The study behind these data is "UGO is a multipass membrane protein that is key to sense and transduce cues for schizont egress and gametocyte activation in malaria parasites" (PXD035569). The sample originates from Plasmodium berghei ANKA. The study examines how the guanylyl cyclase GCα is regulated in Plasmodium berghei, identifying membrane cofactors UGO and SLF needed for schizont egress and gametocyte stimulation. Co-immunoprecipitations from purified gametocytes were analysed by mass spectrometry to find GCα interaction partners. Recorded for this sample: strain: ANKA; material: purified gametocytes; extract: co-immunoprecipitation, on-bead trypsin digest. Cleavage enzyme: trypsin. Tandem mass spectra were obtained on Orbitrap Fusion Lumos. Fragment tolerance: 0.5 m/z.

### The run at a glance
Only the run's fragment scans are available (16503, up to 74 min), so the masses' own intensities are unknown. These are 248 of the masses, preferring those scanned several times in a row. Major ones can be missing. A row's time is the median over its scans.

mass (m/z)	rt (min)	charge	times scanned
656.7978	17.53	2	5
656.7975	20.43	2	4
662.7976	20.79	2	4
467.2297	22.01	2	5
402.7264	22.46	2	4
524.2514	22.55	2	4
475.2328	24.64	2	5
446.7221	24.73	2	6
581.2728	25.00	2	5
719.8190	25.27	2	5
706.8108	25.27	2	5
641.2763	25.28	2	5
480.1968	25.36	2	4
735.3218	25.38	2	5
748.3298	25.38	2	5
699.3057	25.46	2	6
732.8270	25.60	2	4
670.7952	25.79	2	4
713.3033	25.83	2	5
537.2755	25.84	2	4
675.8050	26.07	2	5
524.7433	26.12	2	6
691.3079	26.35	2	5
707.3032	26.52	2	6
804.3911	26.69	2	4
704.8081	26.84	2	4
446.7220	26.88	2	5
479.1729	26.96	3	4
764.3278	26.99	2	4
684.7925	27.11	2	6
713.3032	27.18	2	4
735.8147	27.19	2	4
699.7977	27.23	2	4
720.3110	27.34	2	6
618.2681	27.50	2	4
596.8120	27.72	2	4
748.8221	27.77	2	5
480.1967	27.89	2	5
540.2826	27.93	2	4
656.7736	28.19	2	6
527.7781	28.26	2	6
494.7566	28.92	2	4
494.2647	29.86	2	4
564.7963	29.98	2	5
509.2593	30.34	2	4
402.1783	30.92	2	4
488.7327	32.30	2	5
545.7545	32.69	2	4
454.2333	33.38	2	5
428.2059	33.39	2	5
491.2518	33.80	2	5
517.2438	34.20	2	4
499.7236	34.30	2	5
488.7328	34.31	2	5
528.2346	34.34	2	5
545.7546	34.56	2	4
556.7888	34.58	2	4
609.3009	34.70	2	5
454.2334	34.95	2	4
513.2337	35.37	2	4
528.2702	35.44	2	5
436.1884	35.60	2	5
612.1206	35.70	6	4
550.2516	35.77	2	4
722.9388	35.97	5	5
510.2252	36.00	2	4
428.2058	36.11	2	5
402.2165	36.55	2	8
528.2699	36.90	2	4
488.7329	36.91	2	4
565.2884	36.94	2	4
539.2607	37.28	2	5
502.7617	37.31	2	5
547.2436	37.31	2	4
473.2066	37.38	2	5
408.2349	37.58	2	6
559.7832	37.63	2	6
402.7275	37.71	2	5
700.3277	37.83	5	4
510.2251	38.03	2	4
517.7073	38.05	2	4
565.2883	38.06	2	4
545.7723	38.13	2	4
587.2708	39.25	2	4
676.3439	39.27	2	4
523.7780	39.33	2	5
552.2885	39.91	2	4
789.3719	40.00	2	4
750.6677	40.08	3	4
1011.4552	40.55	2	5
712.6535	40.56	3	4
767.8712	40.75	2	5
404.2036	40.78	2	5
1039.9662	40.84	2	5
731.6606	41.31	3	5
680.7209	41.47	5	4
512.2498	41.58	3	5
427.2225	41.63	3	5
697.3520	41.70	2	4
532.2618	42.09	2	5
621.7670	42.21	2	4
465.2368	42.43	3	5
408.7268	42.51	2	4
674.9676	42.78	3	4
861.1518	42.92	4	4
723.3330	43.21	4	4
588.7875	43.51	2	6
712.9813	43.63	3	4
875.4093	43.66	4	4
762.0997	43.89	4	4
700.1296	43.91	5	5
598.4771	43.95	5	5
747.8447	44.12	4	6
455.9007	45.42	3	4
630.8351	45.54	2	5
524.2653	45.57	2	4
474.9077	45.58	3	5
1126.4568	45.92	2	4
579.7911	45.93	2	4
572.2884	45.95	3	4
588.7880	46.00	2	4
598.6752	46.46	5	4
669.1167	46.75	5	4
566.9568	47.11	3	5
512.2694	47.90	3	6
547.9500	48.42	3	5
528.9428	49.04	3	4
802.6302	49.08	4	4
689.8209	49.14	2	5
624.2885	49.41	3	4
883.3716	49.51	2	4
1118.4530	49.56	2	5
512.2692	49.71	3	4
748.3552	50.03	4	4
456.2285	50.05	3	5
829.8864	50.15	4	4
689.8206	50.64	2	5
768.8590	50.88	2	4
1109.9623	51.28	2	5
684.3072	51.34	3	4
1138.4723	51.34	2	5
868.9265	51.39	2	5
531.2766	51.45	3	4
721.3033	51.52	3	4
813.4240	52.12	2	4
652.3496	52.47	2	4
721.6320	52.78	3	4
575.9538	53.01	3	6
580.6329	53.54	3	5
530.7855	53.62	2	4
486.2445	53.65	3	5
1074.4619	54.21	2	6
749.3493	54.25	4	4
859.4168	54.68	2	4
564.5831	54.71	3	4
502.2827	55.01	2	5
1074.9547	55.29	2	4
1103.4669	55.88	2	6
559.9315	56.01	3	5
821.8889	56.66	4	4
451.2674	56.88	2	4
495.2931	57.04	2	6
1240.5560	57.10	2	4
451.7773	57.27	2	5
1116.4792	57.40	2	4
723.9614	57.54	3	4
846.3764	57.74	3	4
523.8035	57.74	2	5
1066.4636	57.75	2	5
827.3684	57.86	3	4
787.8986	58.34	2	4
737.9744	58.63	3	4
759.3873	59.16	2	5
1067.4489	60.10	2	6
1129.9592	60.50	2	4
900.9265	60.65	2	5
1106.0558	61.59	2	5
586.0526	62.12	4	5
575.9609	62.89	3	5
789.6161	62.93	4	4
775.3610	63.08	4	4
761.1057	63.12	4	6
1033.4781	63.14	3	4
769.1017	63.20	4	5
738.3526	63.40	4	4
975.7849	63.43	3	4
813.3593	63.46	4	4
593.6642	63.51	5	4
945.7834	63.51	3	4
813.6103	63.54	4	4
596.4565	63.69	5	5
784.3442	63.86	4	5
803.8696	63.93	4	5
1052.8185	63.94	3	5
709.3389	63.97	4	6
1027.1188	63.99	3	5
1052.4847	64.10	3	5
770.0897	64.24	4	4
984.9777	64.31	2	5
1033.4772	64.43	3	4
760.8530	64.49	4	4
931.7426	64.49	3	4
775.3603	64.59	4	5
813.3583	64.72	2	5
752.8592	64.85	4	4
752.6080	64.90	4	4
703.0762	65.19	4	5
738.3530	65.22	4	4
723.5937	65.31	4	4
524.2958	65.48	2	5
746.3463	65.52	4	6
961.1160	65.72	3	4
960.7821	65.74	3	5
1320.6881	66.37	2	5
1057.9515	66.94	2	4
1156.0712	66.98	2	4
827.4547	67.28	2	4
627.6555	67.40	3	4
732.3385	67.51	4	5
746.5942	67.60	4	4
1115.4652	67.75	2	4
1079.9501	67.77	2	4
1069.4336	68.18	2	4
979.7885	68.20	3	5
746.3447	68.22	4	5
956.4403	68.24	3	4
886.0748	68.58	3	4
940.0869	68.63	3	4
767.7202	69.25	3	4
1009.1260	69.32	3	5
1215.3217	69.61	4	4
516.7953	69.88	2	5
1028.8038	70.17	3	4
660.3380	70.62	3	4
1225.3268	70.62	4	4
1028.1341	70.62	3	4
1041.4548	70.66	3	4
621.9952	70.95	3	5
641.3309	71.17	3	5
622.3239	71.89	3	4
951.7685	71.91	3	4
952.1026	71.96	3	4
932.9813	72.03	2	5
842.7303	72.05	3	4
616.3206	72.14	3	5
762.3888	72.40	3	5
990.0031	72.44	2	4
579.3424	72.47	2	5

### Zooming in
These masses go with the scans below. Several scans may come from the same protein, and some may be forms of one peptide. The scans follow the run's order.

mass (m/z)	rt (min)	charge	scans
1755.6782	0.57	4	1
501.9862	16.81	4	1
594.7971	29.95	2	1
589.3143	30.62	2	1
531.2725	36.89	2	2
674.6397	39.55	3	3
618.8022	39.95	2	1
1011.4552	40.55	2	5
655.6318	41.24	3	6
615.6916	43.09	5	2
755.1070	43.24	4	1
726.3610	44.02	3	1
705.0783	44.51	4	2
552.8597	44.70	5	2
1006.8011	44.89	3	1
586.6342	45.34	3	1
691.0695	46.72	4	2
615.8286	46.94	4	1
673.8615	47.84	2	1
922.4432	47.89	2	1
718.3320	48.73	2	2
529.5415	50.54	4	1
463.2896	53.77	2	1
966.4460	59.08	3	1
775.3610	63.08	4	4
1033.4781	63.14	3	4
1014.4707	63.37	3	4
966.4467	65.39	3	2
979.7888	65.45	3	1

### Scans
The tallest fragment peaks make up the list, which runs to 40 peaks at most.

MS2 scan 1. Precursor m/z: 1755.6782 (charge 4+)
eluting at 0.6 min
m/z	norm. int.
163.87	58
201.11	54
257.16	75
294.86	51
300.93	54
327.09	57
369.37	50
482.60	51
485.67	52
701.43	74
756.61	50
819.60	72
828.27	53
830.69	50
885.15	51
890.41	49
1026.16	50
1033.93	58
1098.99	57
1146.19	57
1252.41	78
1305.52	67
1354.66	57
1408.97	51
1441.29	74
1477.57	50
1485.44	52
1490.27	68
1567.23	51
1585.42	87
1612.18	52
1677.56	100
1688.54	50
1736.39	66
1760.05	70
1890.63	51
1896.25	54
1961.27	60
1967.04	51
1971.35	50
Possible sequences: no peptide assigned

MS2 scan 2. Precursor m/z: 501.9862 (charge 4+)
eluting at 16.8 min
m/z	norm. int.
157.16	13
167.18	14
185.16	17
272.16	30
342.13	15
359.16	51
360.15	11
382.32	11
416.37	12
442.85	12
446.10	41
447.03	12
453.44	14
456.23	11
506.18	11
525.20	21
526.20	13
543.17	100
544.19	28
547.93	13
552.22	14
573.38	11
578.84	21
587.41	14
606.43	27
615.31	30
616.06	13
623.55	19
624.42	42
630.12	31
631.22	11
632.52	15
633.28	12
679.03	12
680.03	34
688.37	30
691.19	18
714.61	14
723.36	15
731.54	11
Possible sequences:
* QSLGHGQH(cam)GSGSGQSPSPSR [20%]
* (cam)-QSLGHGQHGSGSGQSPSPSR [10%]
* anything else [70%]
Same sequence; the site is what is uncertain.
Protein: Hornerin (HRNR, Q86YZ3, Homo sapiens), a common contaminant, if the peptide is right
Fragment matches for the leading candidate: y3 = 359.16; y4 = 446.10; y5 = 543.17; y5^2+ = 272.16; y6 = 630.12; b13^2+ = 624.42; b14^2+ = 688.37; y5-H2O = 525.20; b5-NH3 = 506.18; b7-NH3 = 691.19; b13-H2O^2+ = 615.31; y3 isotope = 360.15; y4 isotope = 447.03; y5 isotope = 544.19; y6 isotope = 631.22

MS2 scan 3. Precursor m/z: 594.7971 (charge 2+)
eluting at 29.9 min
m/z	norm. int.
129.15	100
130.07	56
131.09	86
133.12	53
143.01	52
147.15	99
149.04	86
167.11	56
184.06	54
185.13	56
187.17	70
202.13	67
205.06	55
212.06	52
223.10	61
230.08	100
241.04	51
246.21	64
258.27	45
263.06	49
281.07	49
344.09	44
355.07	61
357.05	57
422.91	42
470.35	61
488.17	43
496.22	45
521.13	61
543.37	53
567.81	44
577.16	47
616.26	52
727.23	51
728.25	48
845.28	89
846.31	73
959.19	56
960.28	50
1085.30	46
Possible sequences:
* NDNTQQEIVK [99%]
Protein: guanylate cyclase (PBANKA_0910300, A0A509ALT1)
Fragment matches: y1 = 147.15; y2 = 246.21; y4 = 488.17; y5 = 616.26; y7 = 845.28; y8 = 959.19; b2 = 230.08; b3 = 344.09; y1-H2O = 129.15; b2-H2O = 212.06; a2 = 202.13

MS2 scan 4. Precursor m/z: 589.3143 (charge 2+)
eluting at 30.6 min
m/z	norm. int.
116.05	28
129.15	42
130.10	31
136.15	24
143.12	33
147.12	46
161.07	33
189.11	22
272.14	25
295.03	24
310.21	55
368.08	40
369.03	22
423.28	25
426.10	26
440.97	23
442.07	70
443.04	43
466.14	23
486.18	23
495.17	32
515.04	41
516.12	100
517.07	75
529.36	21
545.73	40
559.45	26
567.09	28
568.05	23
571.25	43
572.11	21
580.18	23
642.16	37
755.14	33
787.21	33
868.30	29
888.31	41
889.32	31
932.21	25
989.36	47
Possible sequences:
* STTTGH(cam)IIYK [70%]
* anything else [30%]
Protein: Elongation factor 1-alpha (PBANKA_1133300, A0A077XDU3), if the peptide is right
Fragment matches: y1 = 147.12; y2 = 310.21; y3 = 423.28; y6 = 787.21; y7 = 888.31; y8 = 989.36; y8^2+ = 495.17; y9^2+ = 545.73; b2 = 189.11; b6 = 642.16; b7 = 755.14; b8 = 868.30; b9^2+ = 516.12; y8-H2O^2+ = 486.18; b3-H2O = 272.14; a2 = 161.07; parent-H2O^2+ = 580.18; imm. Y = 136.15

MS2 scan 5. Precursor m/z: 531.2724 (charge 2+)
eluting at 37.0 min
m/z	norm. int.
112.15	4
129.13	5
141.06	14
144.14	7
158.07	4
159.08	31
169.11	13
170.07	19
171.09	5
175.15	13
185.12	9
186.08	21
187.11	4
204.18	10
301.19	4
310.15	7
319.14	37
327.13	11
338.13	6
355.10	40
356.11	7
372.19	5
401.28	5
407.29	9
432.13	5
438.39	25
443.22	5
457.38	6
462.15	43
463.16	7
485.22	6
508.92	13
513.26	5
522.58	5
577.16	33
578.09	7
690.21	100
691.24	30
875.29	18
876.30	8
Possible sequences:
* WK(cam)IDGTER [90%]
Fragment matches: y1 = 175.15; y4 = 462.15; y5 = 577.16; y6 = 690.21; y7 = 875.29; y7^2+ = 438.39; b2 = 372.19; b3 = 485.22; y1-NH3 = 158.07; b2-NH3 = 355.10; b2-NH3 isotope = 356.11; y4 isotope = 463.16; y5 isotope = 578.09; y6 isotope = 691.24; y7 isotope = 876.30

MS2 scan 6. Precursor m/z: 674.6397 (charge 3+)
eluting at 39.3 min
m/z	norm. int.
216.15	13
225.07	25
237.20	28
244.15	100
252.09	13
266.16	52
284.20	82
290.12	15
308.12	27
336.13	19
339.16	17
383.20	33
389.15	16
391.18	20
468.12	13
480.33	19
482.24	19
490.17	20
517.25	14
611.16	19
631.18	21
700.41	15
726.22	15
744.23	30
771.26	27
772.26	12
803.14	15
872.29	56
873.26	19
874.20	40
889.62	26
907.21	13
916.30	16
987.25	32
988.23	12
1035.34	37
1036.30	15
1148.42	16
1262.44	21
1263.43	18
Possible sequences:
* (cam)-ADYESHNLYTC(cam)EVVHK [40%]
* AD(cam)YESHNLYTC(cam)EVVHK [30%]
* anything else [30%]
Same sequence; the site is what is uncertain.
Fragment matches for the leading candidate: y2 = 284.20; y3 = 383.20; y4 = 482.24; y5 = 611.16; y6 = 771.26; y7 = 872.29; y8 = 1035.34; y9 = 1148.42; y10 = 1262.44; y11^2+ = 700.41; y12^2+ = 744.23; y14^2+ = 889.62; b2 = 244.15; b7 = 874.20; b8 = 987.25; y2-H2O = 266.16; b3-H2O = 389.15; y6 isotope = 772.26; y7 isotope = 873.26; b8 isotope = 988.23; y8 isotope = 1036.30; y10 isotope = 1263.43

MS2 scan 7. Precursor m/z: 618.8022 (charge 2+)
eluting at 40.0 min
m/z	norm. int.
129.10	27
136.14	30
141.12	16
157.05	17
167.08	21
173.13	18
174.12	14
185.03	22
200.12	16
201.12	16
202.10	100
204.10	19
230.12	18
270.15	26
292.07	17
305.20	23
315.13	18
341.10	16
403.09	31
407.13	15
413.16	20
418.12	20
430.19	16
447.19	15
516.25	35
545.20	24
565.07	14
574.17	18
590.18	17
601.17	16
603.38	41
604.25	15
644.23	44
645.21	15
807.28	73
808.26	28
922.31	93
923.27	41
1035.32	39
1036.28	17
Possible sequences:
* SNIDYQINNR [99%]
Protein: guanylate cyclase (PBANKA_0910300, A0A509ALT1)
Fragment matches: y3 = 403.09; y4 = 516.25; y5 = 644.23; y6 = 807.28; y7 = 922.31; y8 = 1035.32; b2 = 202.10; b3 = 315.13; b4 = 430.19; y1-H2O = 157.05; b2-NH3 = 185.03; b4-NH3 = 413.16; y5 isotope = 645.21; y6 isotope = 808.26; y7 isotope = 923.27; y8 isotope = 1036.28

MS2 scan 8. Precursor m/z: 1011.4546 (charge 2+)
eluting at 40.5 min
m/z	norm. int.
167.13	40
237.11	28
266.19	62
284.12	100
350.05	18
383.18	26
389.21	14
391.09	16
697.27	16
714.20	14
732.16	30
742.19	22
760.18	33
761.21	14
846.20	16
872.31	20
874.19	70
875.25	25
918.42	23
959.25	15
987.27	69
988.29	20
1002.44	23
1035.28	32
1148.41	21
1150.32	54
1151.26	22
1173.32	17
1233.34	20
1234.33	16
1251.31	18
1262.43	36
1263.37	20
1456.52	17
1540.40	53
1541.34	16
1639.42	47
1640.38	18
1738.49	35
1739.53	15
Possible sequences:
* ADYESH(cam)NLYTC(cam)EVVHK [60%]
* ADYE(cam)SHNLYTC(cam)EVVHK [10%]
* anything else [30%]
Same sequence; the site is what is uncertain.
Fragment matches for the leading candidate: y2 = 284.12; y3 = 383.18; y7 = 872.31; y8 = 1035.28; y9 = 1148.41; y10 = 1262.43; y11 = 1456.52; y14^2+ = 918.42; b3 = 350.05; b6 = 760.18; b7 = 874.19; b8 = 987.27; b9 = 1150.32; b10 = 1251.31; b12 = 1540.40; b13 = 1639.42; b14 = 1738.49; b6-H2O = 742.19; b10-H2O = 1233.34; b11-H2O^2+ = 697.27; a6 = 732.16; a7 = 846.20; a8 = 959.25; parent-H2O^2+ = 1002.44; b6 isotope = 761.21; b7 isotope = 875.25; b8 isotope = 988.29; b9 isotope = 1151.26; y10 isotope = 1263.37; b12 isotope = 1541.34; b13 isotope = 1640.38; b14 isotope = 1739.53

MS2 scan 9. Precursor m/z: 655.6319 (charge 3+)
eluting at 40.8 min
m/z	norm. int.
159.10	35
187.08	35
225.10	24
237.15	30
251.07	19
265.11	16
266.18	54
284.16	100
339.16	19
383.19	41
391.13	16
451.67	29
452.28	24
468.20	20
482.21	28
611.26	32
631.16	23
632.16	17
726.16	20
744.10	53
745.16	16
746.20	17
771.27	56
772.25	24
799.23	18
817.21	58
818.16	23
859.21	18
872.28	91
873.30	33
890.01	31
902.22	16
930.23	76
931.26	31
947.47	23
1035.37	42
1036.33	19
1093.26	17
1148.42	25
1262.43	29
Possible sequences:
* ADYESHNLYTC(cam)EVVHK [99%]
Fragment matches: y2 = 284.16; y3 = 383.19; y4 = 482.21; y5 = 611.26; y6 = 771.27; y7 = 872.28; y8 = 1035.37; y9 = 1148.42; y10 = 1262.43; y12^2+ = 744.10; y14^2+ = 890.01; y15^2+ = 947.47; b2 = 187.08; b7 = 817.21; b8 = 930.23; b9 = 1093.26; b7-H2O = 799.23; a2 = 159.10; y6 isotope = 772.25; b7 isotope = 818.16; y7 isotope = 873.30; b8 isotope = 931.26; y8 isotope = 1036.33

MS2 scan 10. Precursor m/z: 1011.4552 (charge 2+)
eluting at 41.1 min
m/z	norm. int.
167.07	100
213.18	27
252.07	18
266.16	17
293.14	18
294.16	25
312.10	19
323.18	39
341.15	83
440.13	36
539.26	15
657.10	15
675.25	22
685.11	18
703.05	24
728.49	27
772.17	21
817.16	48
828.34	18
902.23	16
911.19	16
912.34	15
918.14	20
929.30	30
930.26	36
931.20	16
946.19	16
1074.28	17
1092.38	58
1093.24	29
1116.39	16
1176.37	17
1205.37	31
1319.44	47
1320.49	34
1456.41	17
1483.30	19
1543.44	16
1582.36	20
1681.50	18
Against scan 9, this peptide measures about 57.02 Da heavier. The peaks in common include scan 9's b7 and b8. Moved by the same mass: scan 9's y2 to 341.15, y3 to 440.13, y4 to 539.26, y6 to 828.34, y7 to 929.30.
Possible sequences:
* ADYESHNLYTC(cam)EVVH(cam)K [75%]
* anything else [25%]
Fragment matches: y2 = 341.15; y3 = 440.13; y4 = 539.26; y6 = 828.34; y7 = 929.30; y8 = 1092.38; y9 = 1205.37; y10 = 1319.44; y11 = 1456.41; y12 = 1543.44; y12^2+ = 772.17; y14^2+ = 918.14; b6 = 703.05; b7 = 817.16; b8 = 930.26; b12 = 1483.30; b13 = 1582.36; b14 = 1681.50; y2-H2O = 323.18; y7-H2O = 911.19; y8-H2O = 1074.28; b6-H2O = 685.11; b10-H2O = 1176.37; a6 = 675.25; a8 = 902.23; b8 isotope = 931.20; y10 isotope = 1320.49

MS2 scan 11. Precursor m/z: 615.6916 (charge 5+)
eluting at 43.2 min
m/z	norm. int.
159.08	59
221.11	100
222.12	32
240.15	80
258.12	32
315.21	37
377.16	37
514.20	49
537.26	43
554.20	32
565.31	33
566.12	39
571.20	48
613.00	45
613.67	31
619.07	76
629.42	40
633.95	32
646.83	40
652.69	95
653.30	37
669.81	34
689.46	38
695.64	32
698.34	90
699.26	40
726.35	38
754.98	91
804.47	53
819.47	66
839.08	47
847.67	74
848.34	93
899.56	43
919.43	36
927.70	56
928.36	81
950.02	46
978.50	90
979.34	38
Possible sequences:
* EKWQQGNTFTC(cam)SVLHEGLH(cam)NHHTEK [20%]
* EKWQQGNTFTC(cam)SVLHEGLHNH(cam)HTEK [20%]
* EKWQQGNTFTC(cam)SVLHEGLHNHH(cam)TEK [15%]
* EKWQQGNTFTC(cam)SVLHEGLHNHHTE(cam)K [10%]
* anything else [35%]
Same sequence; the site is what is uncertain.
Fragment matches for the leading candidate: y3 = 377.16; y4 = 514.20; y12^2+ = 754.98; y13^2+ = 804.47; y14^2+ = 848.34; y15^2+ = 928.36; y15^3+ = 619.07; y16^2+ = 978.50; b2 = 258.12; imm. W = 159.08

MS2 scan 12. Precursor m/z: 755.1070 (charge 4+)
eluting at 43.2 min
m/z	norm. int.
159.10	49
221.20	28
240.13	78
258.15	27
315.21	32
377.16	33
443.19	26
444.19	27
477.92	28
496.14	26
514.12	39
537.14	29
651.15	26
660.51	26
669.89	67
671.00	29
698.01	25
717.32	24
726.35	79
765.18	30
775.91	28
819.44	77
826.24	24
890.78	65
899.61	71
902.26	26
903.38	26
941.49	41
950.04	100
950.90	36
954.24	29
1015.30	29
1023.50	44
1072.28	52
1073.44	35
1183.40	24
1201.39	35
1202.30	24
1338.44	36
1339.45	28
Possible sequences:
* EKWQQGNTFTC(cam)SVLHEGLHNHHTEK [99%]
Fragment matches: y3 = 377.16; y4 = 514.12; y5 = 651.15; y6 = 765.18; y7 = 902.26; y8 = 1015.30; y9 = 1072.28; y9^2+ = 537.14; y10 = 1201.39; y11 = 1338.44; y11^2+ = 669.89; y12^2+ = 726.35; y13^2+ = 775.91; y14^2+ = 819.44; y15^2+ = 899.61; y16^2+ = 950.04; y17^2+ = 1023.50; b3 = 444.19; y4-H2O = 496.14; y10-H2O = 1183.40; y12-H2O^2+ = 717.32; b8-H2O = 954.24; imm. W = 159.10; y9 isotope = 1073.44; y10 isotope = 1202.30; y11 isotope = 1339.45

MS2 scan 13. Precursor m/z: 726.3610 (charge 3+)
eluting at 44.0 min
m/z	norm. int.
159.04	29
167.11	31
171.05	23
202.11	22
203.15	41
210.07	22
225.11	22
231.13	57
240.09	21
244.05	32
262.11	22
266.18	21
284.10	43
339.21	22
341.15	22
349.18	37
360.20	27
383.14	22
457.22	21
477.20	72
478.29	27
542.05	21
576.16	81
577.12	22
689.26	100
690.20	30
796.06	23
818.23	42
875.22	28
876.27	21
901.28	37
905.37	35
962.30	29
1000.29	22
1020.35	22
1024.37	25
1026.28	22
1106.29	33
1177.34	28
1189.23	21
Possible sequences:
* TEELNKE(cam)VASNSELVQSSR [40%]
* TEELNK(cam)EVASNSELVQSSR [30%]
* anything else [30%]
Same sequence; the site is what is uncertain.
Protein: Keratin, type I cytoskeletal 16 (KRT16, P08779, Homo sapiens) (or a close relative), a common contaminant, if the peptide is right
Fragment matches for the leading candidate: y2 = 262.11; y3 = 349.18; y4 = 477.20; y5 = 576.16; y6 = 689.26; y7 = 818.23; y8 = 905.37; y10 = 1106.29; y11 = 1177.34; y14^2+ = 796.06; b2 = 231.13; b3 = 360.20; b7 = 901.28; b8 = 1000.29; a2 = 203.15; y4 isotope = 478.29; y5 isotope = 577.12; y6 isotope = 690.20

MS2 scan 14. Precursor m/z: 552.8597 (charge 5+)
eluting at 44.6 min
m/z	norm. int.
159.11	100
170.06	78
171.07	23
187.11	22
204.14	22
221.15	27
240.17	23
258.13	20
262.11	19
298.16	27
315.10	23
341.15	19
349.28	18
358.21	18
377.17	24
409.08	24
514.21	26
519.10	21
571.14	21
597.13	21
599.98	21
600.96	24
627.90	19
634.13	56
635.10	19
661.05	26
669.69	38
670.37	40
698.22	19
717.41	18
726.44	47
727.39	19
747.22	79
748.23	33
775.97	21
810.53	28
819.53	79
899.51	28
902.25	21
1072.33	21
Relative to scan 12, this peptide measures about 257.14 Da lighter. Recurring here: that scan's y4, y7, y9, y11^2+, y12^2+, y13^2+, y14^2+ and y15^2+.
Possible sequences:
* WQQGNTFTC(cam)SVLHEGLHNHHTEK [99%]
Fragment matches: y3 = 377.17; y4 = 514.21; y7 = 902.25; y9 = 1072.33; y11^2+ = 669.69; y12^2+ = 726.44; y13^2+ = 775.97; y14^2+ = 819.53; y15^2+ = 899.51; y15^3+ = 599.98; b2 = 315.10; y12-H2O^2+ = 717.41; b2-NH3 = 298.16; b5-NH3 = 597.13; y2-H2O or y4^2+ = 258.13; y16^3+ or y5-NH3 = 634.13; b6-NH3 or b18-H2O^3+ = 698.22; imm. W = 159.11

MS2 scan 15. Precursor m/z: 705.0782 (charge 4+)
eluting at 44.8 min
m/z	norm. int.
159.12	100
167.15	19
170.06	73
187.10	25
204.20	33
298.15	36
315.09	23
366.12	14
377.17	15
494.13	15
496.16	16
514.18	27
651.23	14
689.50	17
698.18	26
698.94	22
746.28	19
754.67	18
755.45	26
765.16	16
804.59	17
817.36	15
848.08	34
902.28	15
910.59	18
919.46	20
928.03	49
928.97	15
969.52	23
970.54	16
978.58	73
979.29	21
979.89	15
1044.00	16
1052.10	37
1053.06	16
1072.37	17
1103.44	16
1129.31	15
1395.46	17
Possible sequences:
* WQQGNTFTC(cam)SVLH(cam)EGLHNHHTEK [40%]
* WQQGNTFTC(cam)SVLHE(cam)GLHNHHTEK [30%]
* WQQGNTFTC(cam)SVLHEGLH(cam)NHHTEK [5%]
* anything else [25%]
Same sequence; the site is what is uncertain.
Fragment matches for the leading candidate: y3 = 377.17; y4 = 514.18; y5 = 651.23; y6 = 765.16; y7 = 902.28; y9 = 1072.37; y11 = 1395.46; y12^2+ = 754.67; y13^2+ = 804.59; y14^2+ = 848.08; y15^2+ = 928.03; y16^2+ = 978.58; y17^2+ = 1052.10; b2 = 315.09; y4-H2O = 496.16; y16-H2O^2+ = 969.52; b2-NH3 = 298.15; y11^2+ or b6-NH3 = 698.18; y12-NH3^2+ or y12-H2O^2+ = 746.28; imm. W = 159.12

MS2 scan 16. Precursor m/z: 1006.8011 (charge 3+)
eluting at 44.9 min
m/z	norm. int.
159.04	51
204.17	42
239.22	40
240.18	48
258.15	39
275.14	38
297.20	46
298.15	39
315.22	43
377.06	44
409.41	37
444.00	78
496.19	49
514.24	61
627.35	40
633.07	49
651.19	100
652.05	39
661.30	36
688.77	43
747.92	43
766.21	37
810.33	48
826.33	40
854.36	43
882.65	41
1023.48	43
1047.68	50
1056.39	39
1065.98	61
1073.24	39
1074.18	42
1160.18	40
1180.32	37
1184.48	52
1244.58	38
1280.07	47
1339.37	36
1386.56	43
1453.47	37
Compared with scan 12, the neutral mass is about 0.98 Da heavier. The peaks in common include that scan's b3, y3, y4 and y5.
Possible sequences:
* EKWQQGNTFTC(cam)SVLHEGLHN(deam)HHTEK [85%]
* anything else [15%]
Fragment matches: y3 = 377.06; y4 = 514.24; y5 = 651.19; y6 = 766.21; y9 = 1073.24; y11 = 1339.37; y20^2+ = 1160.18; b2 = 258.15; b3 = 444.00; b20^2+ = 1184.48; imm. W = 159.04; y5 isotope = 652.05

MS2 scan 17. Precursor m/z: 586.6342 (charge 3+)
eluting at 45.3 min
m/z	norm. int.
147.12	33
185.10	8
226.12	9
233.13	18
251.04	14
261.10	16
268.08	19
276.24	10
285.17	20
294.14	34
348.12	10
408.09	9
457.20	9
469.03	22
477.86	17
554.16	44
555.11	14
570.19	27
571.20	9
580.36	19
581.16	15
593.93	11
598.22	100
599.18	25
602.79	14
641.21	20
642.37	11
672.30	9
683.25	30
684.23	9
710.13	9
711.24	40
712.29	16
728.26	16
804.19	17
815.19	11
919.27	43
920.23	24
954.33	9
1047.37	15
Possible sequences:
* QRPSEIKDYSPYFK [99%]
Protein: Keratin, type I cytoskeletal 16 (KRT16, P08779, Homo sapiens) (or a close relative), a common contaminant
Fragment matches: y1 = 147.12; y2 = 294.14; y3 = 457.20; y4 = 554.16; y5 = 641.21; y6 = 804.19; y7 = 919.27; y8 = 1047.37; y13^2+ = 815.19; b2 = 285.17; b4 = 469.03; b5 = 598.22; b6 = 711.24; b8 = 954.33; b8^2+ = 477.86; b10^2+ = 602.79; y12-H2O^2+ = 728.26; b2-NH3 = 268.08; a5 = 570.19; a6 = 683.25; y4 isotope = 555.11; b5 isotope = 599.18; y5 isotope = 642.37; b6 isotope = 712.29; y7 isotope = 920.23

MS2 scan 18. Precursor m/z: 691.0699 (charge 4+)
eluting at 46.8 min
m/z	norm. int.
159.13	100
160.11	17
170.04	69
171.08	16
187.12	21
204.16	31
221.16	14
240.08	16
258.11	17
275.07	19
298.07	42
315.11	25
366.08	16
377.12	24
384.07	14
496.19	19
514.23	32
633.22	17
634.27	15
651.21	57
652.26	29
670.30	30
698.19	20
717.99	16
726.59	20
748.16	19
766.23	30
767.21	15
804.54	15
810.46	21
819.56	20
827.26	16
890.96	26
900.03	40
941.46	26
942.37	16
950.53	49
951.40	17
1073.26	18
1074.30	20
Against scan 14, this peptide measures about 0.99 Da heavier. Shared peaks include scan 14's b2, y3, y4 and y12^2+.
Possible sequences:
* WQQGNTFTC(cam)SVLHEGLHN(deam)HHTEK [90%]
Fragment matches: y3 = 377.12; y4 = 514.23; y5 = 651.21; y6 = 766.23; y11^2+ = 670.30; y12^2+ = 726.59; y15^2+ = 900.03; y16^2+ = 950.53; y18^2+ = 1074.30; b2 = 315.11; y4-H2O = 496.19; y5-H2O = 633.22; y6-H2O = 748.16; y12-H2O^2+ = 717.99; y15-H2O^2+ = 890.96; y16-H2O^2+ = 941.46; b2-NH3 = 298.07; b6-NH3 = 698.19; y2-H2O or y4^2+ = 258.11; imm. W = 159.13; y5 isotope = 652.26; y6 isotope = 767.21

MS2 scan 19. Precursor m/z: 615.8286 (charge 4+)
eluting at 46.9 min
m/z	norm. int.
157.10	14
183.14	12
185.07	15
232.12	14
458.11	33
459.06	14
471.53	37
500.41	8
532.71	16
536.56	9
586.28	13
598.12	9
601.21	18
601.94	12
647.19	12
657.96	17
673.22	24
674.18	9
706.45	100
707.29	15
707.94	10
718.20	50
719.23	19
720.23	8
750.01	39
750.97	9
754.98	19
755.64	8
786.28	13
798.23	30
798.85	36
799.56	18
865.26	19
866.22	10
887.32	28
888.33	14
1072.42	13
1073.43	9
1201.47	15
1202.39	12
Possible sequences:
* C(cam)KVTSAAFPSPIEK(cam)TISKPEGR [75%]
* C(cam)KVTSAAFPSPIE(cam)KTISKPEGR [15%]
Same sequence; the site is what is uncertain.
Fragment matches for the leading candidate: y2 = 232.12; y4 = 458.11; y5 = 586.28; y6 = 673.22; y7 = 786.28; y8 = 887.32; y9 = 1072.42; y10 = 1201.47; y10^2+ = 601.21; y12^2+ = 706.45; y12^3+ = 471.53; y13^2+ = 750.01; y13^3+ = 500.41; y14^2+ = 798.85; y14^3+ = 532.71; b6 = 647.19; b7 = 718.20; b8 = 865.26; y11^2+ or y18^3+ = 657.96; y4 isotope = 459.06; y6 isotope = 674.18; b7 isotope = 719.23; b8 isotope = 866.22; y8 isotope = 888.33; y9 isotope = 1073.43; y10 isotope = 1202.39

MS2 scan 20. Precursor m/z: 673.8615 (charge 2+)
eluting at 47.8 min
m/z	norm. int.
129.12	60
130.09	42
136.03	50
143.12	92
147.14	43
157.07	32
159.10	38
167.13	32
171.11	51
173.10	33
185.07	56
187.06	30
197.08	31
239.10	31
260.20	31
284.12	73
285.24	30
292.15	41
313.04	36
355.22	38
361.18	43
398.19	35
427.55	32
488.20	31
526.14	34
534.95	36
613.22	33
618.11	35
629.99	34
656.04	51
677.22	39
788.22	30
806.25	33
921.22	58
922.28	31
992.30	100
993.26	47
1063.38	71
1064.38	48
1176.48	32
Possible sequences:
* GILAADESTQTIK [99%]
Protein: Fructose-bisphosphate aldolase 2 (ALDO2, P49577)
Fragment matches: y1 = 147.14; y2 = 260.20; y3 = 361.18; y6 = 677.22; y7 = 806.25; y8 = 921.22; y9 = 992.30; y10 = 1063.38; y11 = 1176.48; b2 = 171.11; b3 = 284.12; b4 = 355.22; y1-H2O = 129.12; a2 = 143.12; y8 isotope = 922.28; y9 isotope = 993.26; y10 isotope = 1064.38

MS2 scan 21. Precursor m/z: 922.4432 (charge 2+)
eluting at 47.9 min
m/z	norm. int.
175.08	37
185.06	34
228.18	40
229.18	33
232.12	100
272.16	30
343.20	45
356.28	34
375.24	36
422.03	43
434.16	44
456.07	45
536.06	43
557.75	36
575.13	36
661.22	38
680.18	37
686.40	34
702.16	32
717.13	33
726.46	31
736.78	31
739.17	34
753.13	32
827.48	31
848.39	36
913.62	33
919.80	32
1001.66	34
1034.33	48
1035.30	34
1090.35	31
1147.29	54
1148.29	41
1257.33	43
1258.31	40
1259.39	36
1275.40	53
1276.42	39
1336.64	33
Possible sequences:
* LNNNIQLDEEQVSN(deam)GR [98%]
Protein: guanylate cyclase (PBANKA_0910300, A0A509ALT1)
Fragment matches: y1 = 175.08; y2 = 232.12; y4 = 434.16; y6 = 661.22; y9 = 1034.33; y10 = 1147.29; y11 = 1275.40; b2 = 228.18; b4 = 456.07; b6-NH3 = 680.18; parent-H2O^2+ = 913.62; y9 isotope = 1035.30; y10 isotope = 1148.29; y11 isotope = 1276.42

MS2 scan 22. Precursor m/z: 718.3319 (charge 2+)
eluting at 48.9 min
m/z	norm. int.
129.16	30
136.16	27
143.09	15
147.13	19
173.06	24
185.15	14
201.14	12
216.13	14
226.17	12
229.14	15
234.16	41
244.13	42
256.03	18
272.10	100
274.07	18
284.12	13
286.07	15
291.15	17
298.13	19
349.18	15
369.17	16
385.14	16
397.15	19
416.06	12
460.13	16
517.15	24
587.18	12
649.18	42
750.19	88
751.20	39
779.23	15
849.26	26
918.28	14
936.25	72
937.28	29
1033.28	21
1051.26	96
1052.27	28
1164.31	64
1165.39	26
Possible sequences:
* DGVLDSVTD(cam)QDSK [65%]
* DGVLDSVTDQD(cam)SK [10%]
* anything else [25%]
Same sequence; the site is what is uncertain.
Fragment matches for the leading candidate: y1 = 147.13; y2 = 234.16; y3 = 349.18; y5 = 649.18; y6 = 750.19; y7 = 849.26; y8 = 936.25; y9 = 1051.26; y10 = 1164.31; b2 = 173.06; b3 = 272.10; b4 = 385.14; b6 = 587.18; y1-H2O = 129.16; y2-H2O = 216.13; y8-H2O = 918.28; y9-H2O = 1033.28; y9-H2O^2+ = 517.15; a3 = 244.13; y6 isotope = 751.20; y8 isotope = 937.28; y9 isotope = 1052.27; y10 isotope = 1165.39

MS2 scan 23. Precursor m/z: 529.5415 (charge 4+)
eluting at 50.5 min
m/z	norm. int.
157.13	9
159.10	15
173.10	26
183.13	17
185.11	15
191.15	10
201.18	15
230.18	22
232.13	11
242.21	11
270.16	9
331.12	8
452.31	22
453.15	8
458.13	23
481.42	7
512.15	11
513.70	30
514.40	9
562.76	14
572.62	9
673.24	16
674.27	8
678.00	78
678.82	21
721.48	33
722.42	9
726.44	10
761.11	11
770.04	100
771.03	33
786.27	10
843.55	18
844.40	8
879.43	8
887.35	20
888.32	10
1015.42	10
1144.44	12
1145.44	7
Possible sequences:
* VTSAAFPSPIEKTISKPEGR [99%]
Fragment matches: y2 = 232.13; y4 = 458.13; y6 = 673.24; y7 = 786.27; y8 = 887.35; y9 = 1015.42; y10 = 1144.44; y10^2+ = 572.62; y12^2+ = 678.00; y12^3+ = 452.31; y13^2+ = 721.48; y13^3+ = 481.42; y14^2+ = 770.04; y14^3+ = 513.70; y15^2+ = 843.55; y15^3+ = 562.76; y16^2+ = 879.43; b2 = 201.18; y1-H2O = 157.13; b2-H2O = 183.13; b3-H2O = 270.16; a2 = 173.10; a4 = 331.12; b8 or y14-H2O^2+ = 761.11; y8 isotope = 888.32; y10 isotope = 1145.44

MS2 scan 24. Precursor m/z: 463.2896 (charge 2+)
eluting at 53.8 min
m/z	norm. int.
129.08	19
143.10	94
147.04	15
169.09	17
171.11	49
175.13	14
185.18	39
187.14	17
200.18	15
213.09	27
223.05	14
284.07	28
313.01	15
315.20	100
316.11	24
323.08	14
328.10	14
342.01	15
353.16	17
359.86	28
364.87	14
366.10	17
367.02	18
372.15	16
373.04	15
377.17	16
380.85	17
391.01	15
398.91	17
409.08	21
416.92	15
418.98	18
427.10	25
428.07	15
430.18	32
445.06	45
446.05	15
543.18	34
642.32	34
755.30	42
Possible sequences:
* AVLVIDPAK [99%]
Protein: Fructose-bisphosphate aldolase 2 (ALDO2, P49577)
Fragment matches: y1 = 147.04; y3 = 315.20; y4 = 430.18; y5 = 543.18; y6 = 642.32; y7 = 755.30; b2 = 171.11; b3 = 284.07; y1-H2O = 129.08; y2-H2O = 200.18; a2 = 143.10

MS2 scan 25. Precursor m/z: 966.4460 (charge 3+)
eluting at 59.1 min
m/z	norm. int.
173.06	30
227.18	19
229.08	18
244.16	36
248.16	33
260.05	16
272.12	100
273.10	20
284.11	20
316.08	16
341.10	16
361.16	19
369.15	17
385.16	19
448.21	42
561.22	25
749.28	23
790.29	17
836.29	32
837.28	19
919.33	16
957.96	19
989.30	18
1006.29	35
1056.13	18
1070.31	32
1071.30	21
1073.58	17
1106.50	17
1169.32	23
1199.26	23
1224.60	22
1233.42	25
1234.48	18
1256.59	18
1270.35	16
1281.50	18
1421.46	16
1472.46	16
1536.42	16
Possible sequences:
* DGVLDSVTDQDSKDSTYSM(ox)SSTLSLTK via the M+1 peak [85%]
* anything else [15%]
Fragment matches: y2 = 248.16; y3 = 361.16; y4 = 448.21; y5 = 561.22; y7 = 749.28; y8 = 836.29; y10 = 1070.31; y11 = 1233.42; y13 = 1421.46; y14 = 1536.42; y20^2+ = 1106.50; y22^2+ = 1199.26; y23^2+ = 1256.59; b2 = 173.06; b3 = 272.12; b4 = 385.16; a3 = 244.16; y8 isotope = 837.28; y10 isotope = 1071.30; y11 isotope = 1234.48

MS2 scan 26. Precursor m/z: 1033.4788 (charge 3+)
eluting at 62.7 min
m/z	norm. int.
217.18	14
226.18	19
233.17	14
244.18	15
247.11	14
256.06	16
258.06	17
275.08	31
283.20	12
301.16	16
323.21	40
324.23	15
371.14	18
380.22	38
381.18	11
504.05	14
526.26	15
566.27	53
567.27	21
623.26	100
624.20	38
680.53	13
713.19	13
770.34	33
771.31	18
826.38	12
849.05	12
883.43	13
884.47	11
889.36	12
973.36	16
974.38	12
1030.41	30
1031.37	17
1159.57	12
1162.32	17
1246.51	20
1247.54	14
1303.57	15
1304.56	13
Possible sequences: none found

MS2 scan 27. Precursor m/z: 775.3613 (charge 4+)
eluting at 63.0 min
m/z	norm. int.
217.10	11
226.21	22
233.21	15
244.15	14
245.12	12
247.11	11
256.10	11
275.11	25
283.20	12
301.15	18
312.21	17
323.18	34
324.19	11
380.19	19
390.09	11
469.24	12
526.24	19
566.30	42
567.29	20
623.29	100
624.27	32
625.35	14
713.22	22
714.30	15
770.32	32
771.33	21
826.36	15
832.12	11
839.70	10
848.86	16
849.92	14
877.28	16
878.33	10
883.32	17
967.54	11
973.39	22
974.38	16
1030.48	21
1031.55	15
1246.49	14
Possible sequences: no reliable match

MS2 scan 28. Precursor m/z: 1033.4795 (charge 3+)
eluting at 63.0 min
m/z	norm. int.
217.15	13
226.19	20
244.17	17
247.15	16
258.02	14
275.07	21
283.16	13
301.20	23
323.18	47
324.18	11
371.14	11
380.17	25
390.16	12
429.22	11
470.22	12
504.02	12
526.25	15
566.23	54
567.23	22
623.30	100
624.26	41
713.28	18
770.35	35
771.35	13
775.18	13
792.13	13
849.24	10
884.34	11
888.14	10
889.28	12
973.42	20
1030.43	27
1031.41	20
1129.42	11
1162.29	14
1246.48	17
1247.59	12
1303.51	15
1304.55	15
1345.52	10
Possible sequences: none found

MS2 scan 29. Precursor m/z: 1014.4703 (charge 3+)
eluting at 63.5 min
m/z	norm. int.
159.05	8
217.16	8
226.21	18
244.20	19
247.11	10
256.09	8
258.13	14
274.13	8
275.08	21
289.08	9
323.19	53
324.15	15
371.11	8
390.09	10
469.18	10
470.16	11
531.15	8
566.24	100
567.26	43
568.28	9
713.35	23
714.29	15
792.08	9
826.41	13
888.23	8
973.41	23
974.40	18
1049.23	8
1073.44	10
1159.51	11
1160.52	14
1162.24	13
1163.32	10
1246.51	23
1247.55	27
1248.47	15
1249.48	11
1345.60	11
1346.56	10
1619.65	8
Possible sequences:
* NC(cam)GGDC(cam)KPC(cam)IC(cam)TGSEVSSVFIFPPKPK [99%]
Fragment matches: y2 = 244.20; y4 = 469.18; y5 = 566.24; y6 = 713.35; y7 = 826.41; y8 = 973.41; y10 = 1159.51; y11 = 1246.51; y12 = 1345.60; b2 = 275.08; b7 = 792.08; b9 = 1049.23; b10 = 1162.24; b4-H2O = 371.11; y5 isotope = 567.26; b10 isotope = 1163.32; y12 isotope = 1346.56

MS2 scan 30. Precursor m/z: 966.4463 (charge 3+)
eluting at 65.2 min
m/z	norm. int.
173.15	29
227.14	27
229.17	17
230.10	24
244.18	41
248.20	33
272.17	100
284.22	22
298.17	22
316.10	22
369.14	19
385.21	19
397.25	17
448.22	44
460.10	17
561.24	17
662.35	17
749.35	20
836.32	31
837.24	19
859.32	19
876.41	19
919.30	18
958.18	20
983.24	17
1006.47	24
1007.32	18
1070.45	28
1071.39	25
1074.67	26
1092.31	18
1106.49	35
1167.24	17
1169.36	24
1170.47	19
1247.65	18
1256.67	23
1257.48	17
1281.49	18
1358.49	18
Possible sequences:
* DGVLDSVTDQDSKDSTYSM(ox)SSTLSLTK via the M+1 peak [90%]
Fragment matches: y2 = 248.20; y4 = 448.22; y5 = 561.24; y6 = 662.35; y7 = 749.35; y8 = 836.32; y9 = 983.24; y10 = 1070.45; y16^2+ = 876.41; y20^2+ = 1106.49; y23^2+ = 1256.67; b2 = 173.15; b3 = 272.17; b4 = 385.21; b20^2+ = 1074.67; y2-H2O = 230.10; y23-H2O^2+ = 1247.65; a3 = 244.18; y8 isotope = 837.24

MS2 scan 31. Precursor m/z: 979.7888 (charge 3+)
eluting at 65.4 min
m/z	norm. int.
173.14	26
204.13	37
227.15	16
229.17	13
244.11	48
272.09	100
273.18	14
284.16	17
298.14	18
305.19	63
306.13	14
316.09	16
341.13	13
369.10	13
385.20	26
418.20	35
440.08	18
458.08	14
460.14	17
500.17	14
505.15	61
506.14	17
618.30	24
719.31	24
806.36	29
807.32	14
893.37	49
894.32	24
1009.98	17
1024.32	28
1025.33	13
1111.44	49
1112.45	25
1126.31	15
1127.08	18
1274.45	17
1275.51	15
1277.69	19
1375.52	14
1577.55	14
Possible sequences: unknown

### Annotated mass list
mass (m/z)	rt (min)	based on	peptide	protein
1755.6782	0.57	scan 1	no label	-
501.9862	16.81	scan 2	QSLGHGQH(cam)GSGSGQSPSPSR (only a guess)	HRNR of Homo sapiens, a contaminant, if the peptide is right
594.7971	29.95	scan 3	NDNTQQEIVK	guanylate cyclase (A0A509ALT1)
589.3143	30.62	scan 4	STTTGH(cam)IIYK (uncertain)	Elongation factor 1-alpha (A0A077XDU3), if the peptide is right
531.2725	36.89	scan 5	WK(cam)IDGTER	-
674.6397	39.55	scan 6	(cam)-ADYESHNLYTC(cam)EVVHK (only a guess)	-
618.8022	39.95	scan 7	SNIDYQINNR	guanylate cyclase (A0A509ALT1)
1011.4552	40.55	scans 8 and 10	ADYESHNLYTC(cam)EVVH(cam)K (uncertain)	-
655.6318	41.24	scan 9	ADYESHNLYTC(cam)EVVHK	-
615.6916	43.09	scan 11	EKWQQGNTFTC(cam)SVLHEGLH(cam)NHHTEK (only a guess)	-
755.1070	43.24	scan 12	EKWQQGNTFTC(cam)SVLHEGLHNHHTEK	-
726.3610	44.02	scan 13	TEELNKE(cam)VASNSELVQSSR (only a guess)	KRT16 of Homo sapiens (or a close relative), a contaminant, if the peptide is right
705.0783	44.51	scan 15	WQQGNTFTC(cam)SVLH(cam)EGLHNHHTEK (only a guess)	-
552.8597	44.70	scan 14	WQQGNTFTC(cam)SVLHEGLHNHHTEK	-
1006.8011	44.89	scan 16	EKWQQGNTFTC(cam)SVLHEGLHN(deam)HHTEK	-
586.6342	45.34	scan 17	QRPSEIKDYSPYFK	KRT16 of Homo sapiens (or a close relative), a contaminant
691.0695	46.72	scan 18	WQQGNTFTC(cam)SVLHEGLHN(deam)HHTEK	-
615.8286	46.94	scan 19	C(cam)KVTSAAFPSPIEK(cam)TISKPEGR (site uncertain)	-
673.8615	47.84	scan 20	GILAADESTQTIK	ALDO2
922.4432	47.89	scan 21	LNNNIQLDEEQVSN(deam)GR	guanylate cyclase (A0A509ALT1)
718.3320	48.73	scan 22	DGVLDSVTD(cam)QDSK (uncertain)	-
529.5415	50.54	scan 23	VTSAAFPSPIEKTISKPEGR	-
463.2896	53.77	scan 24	AVLVIDPAK	ALDO2
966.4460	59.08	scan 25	DGVLDSVTDQDSKDSTYSM(ox)SSTLSLTK via the M+1 peak	-
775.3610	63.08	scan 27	no label	-
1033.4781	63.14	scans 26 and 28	no label	-
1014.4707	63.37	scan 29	NC(cam)GGDC(cam)KPC(cam)IC(cam)TGSEVSSVFIFPPKPK	-
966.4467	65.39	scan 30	DGVLDSVTDQDSKDSTYSM(ox)SSTLSLTK via the M+1 peak	-
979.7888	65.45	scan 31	no label	-

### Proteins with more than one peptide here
- Scans 3, 7 and 21: 3 peptides of guanylate cyclase (PBANKA_0910300, A0A509ALT1). These scans cover residues 166-175, 2183-2198 and 2489-2498 of its 3859 residues.
- Scans 20 and 24: 2 peptides of Fructose-bisphosphate aldolase 2 (ALDO2, P49577). These scans cover residues 35-47 and 155-163 of its 369 residues.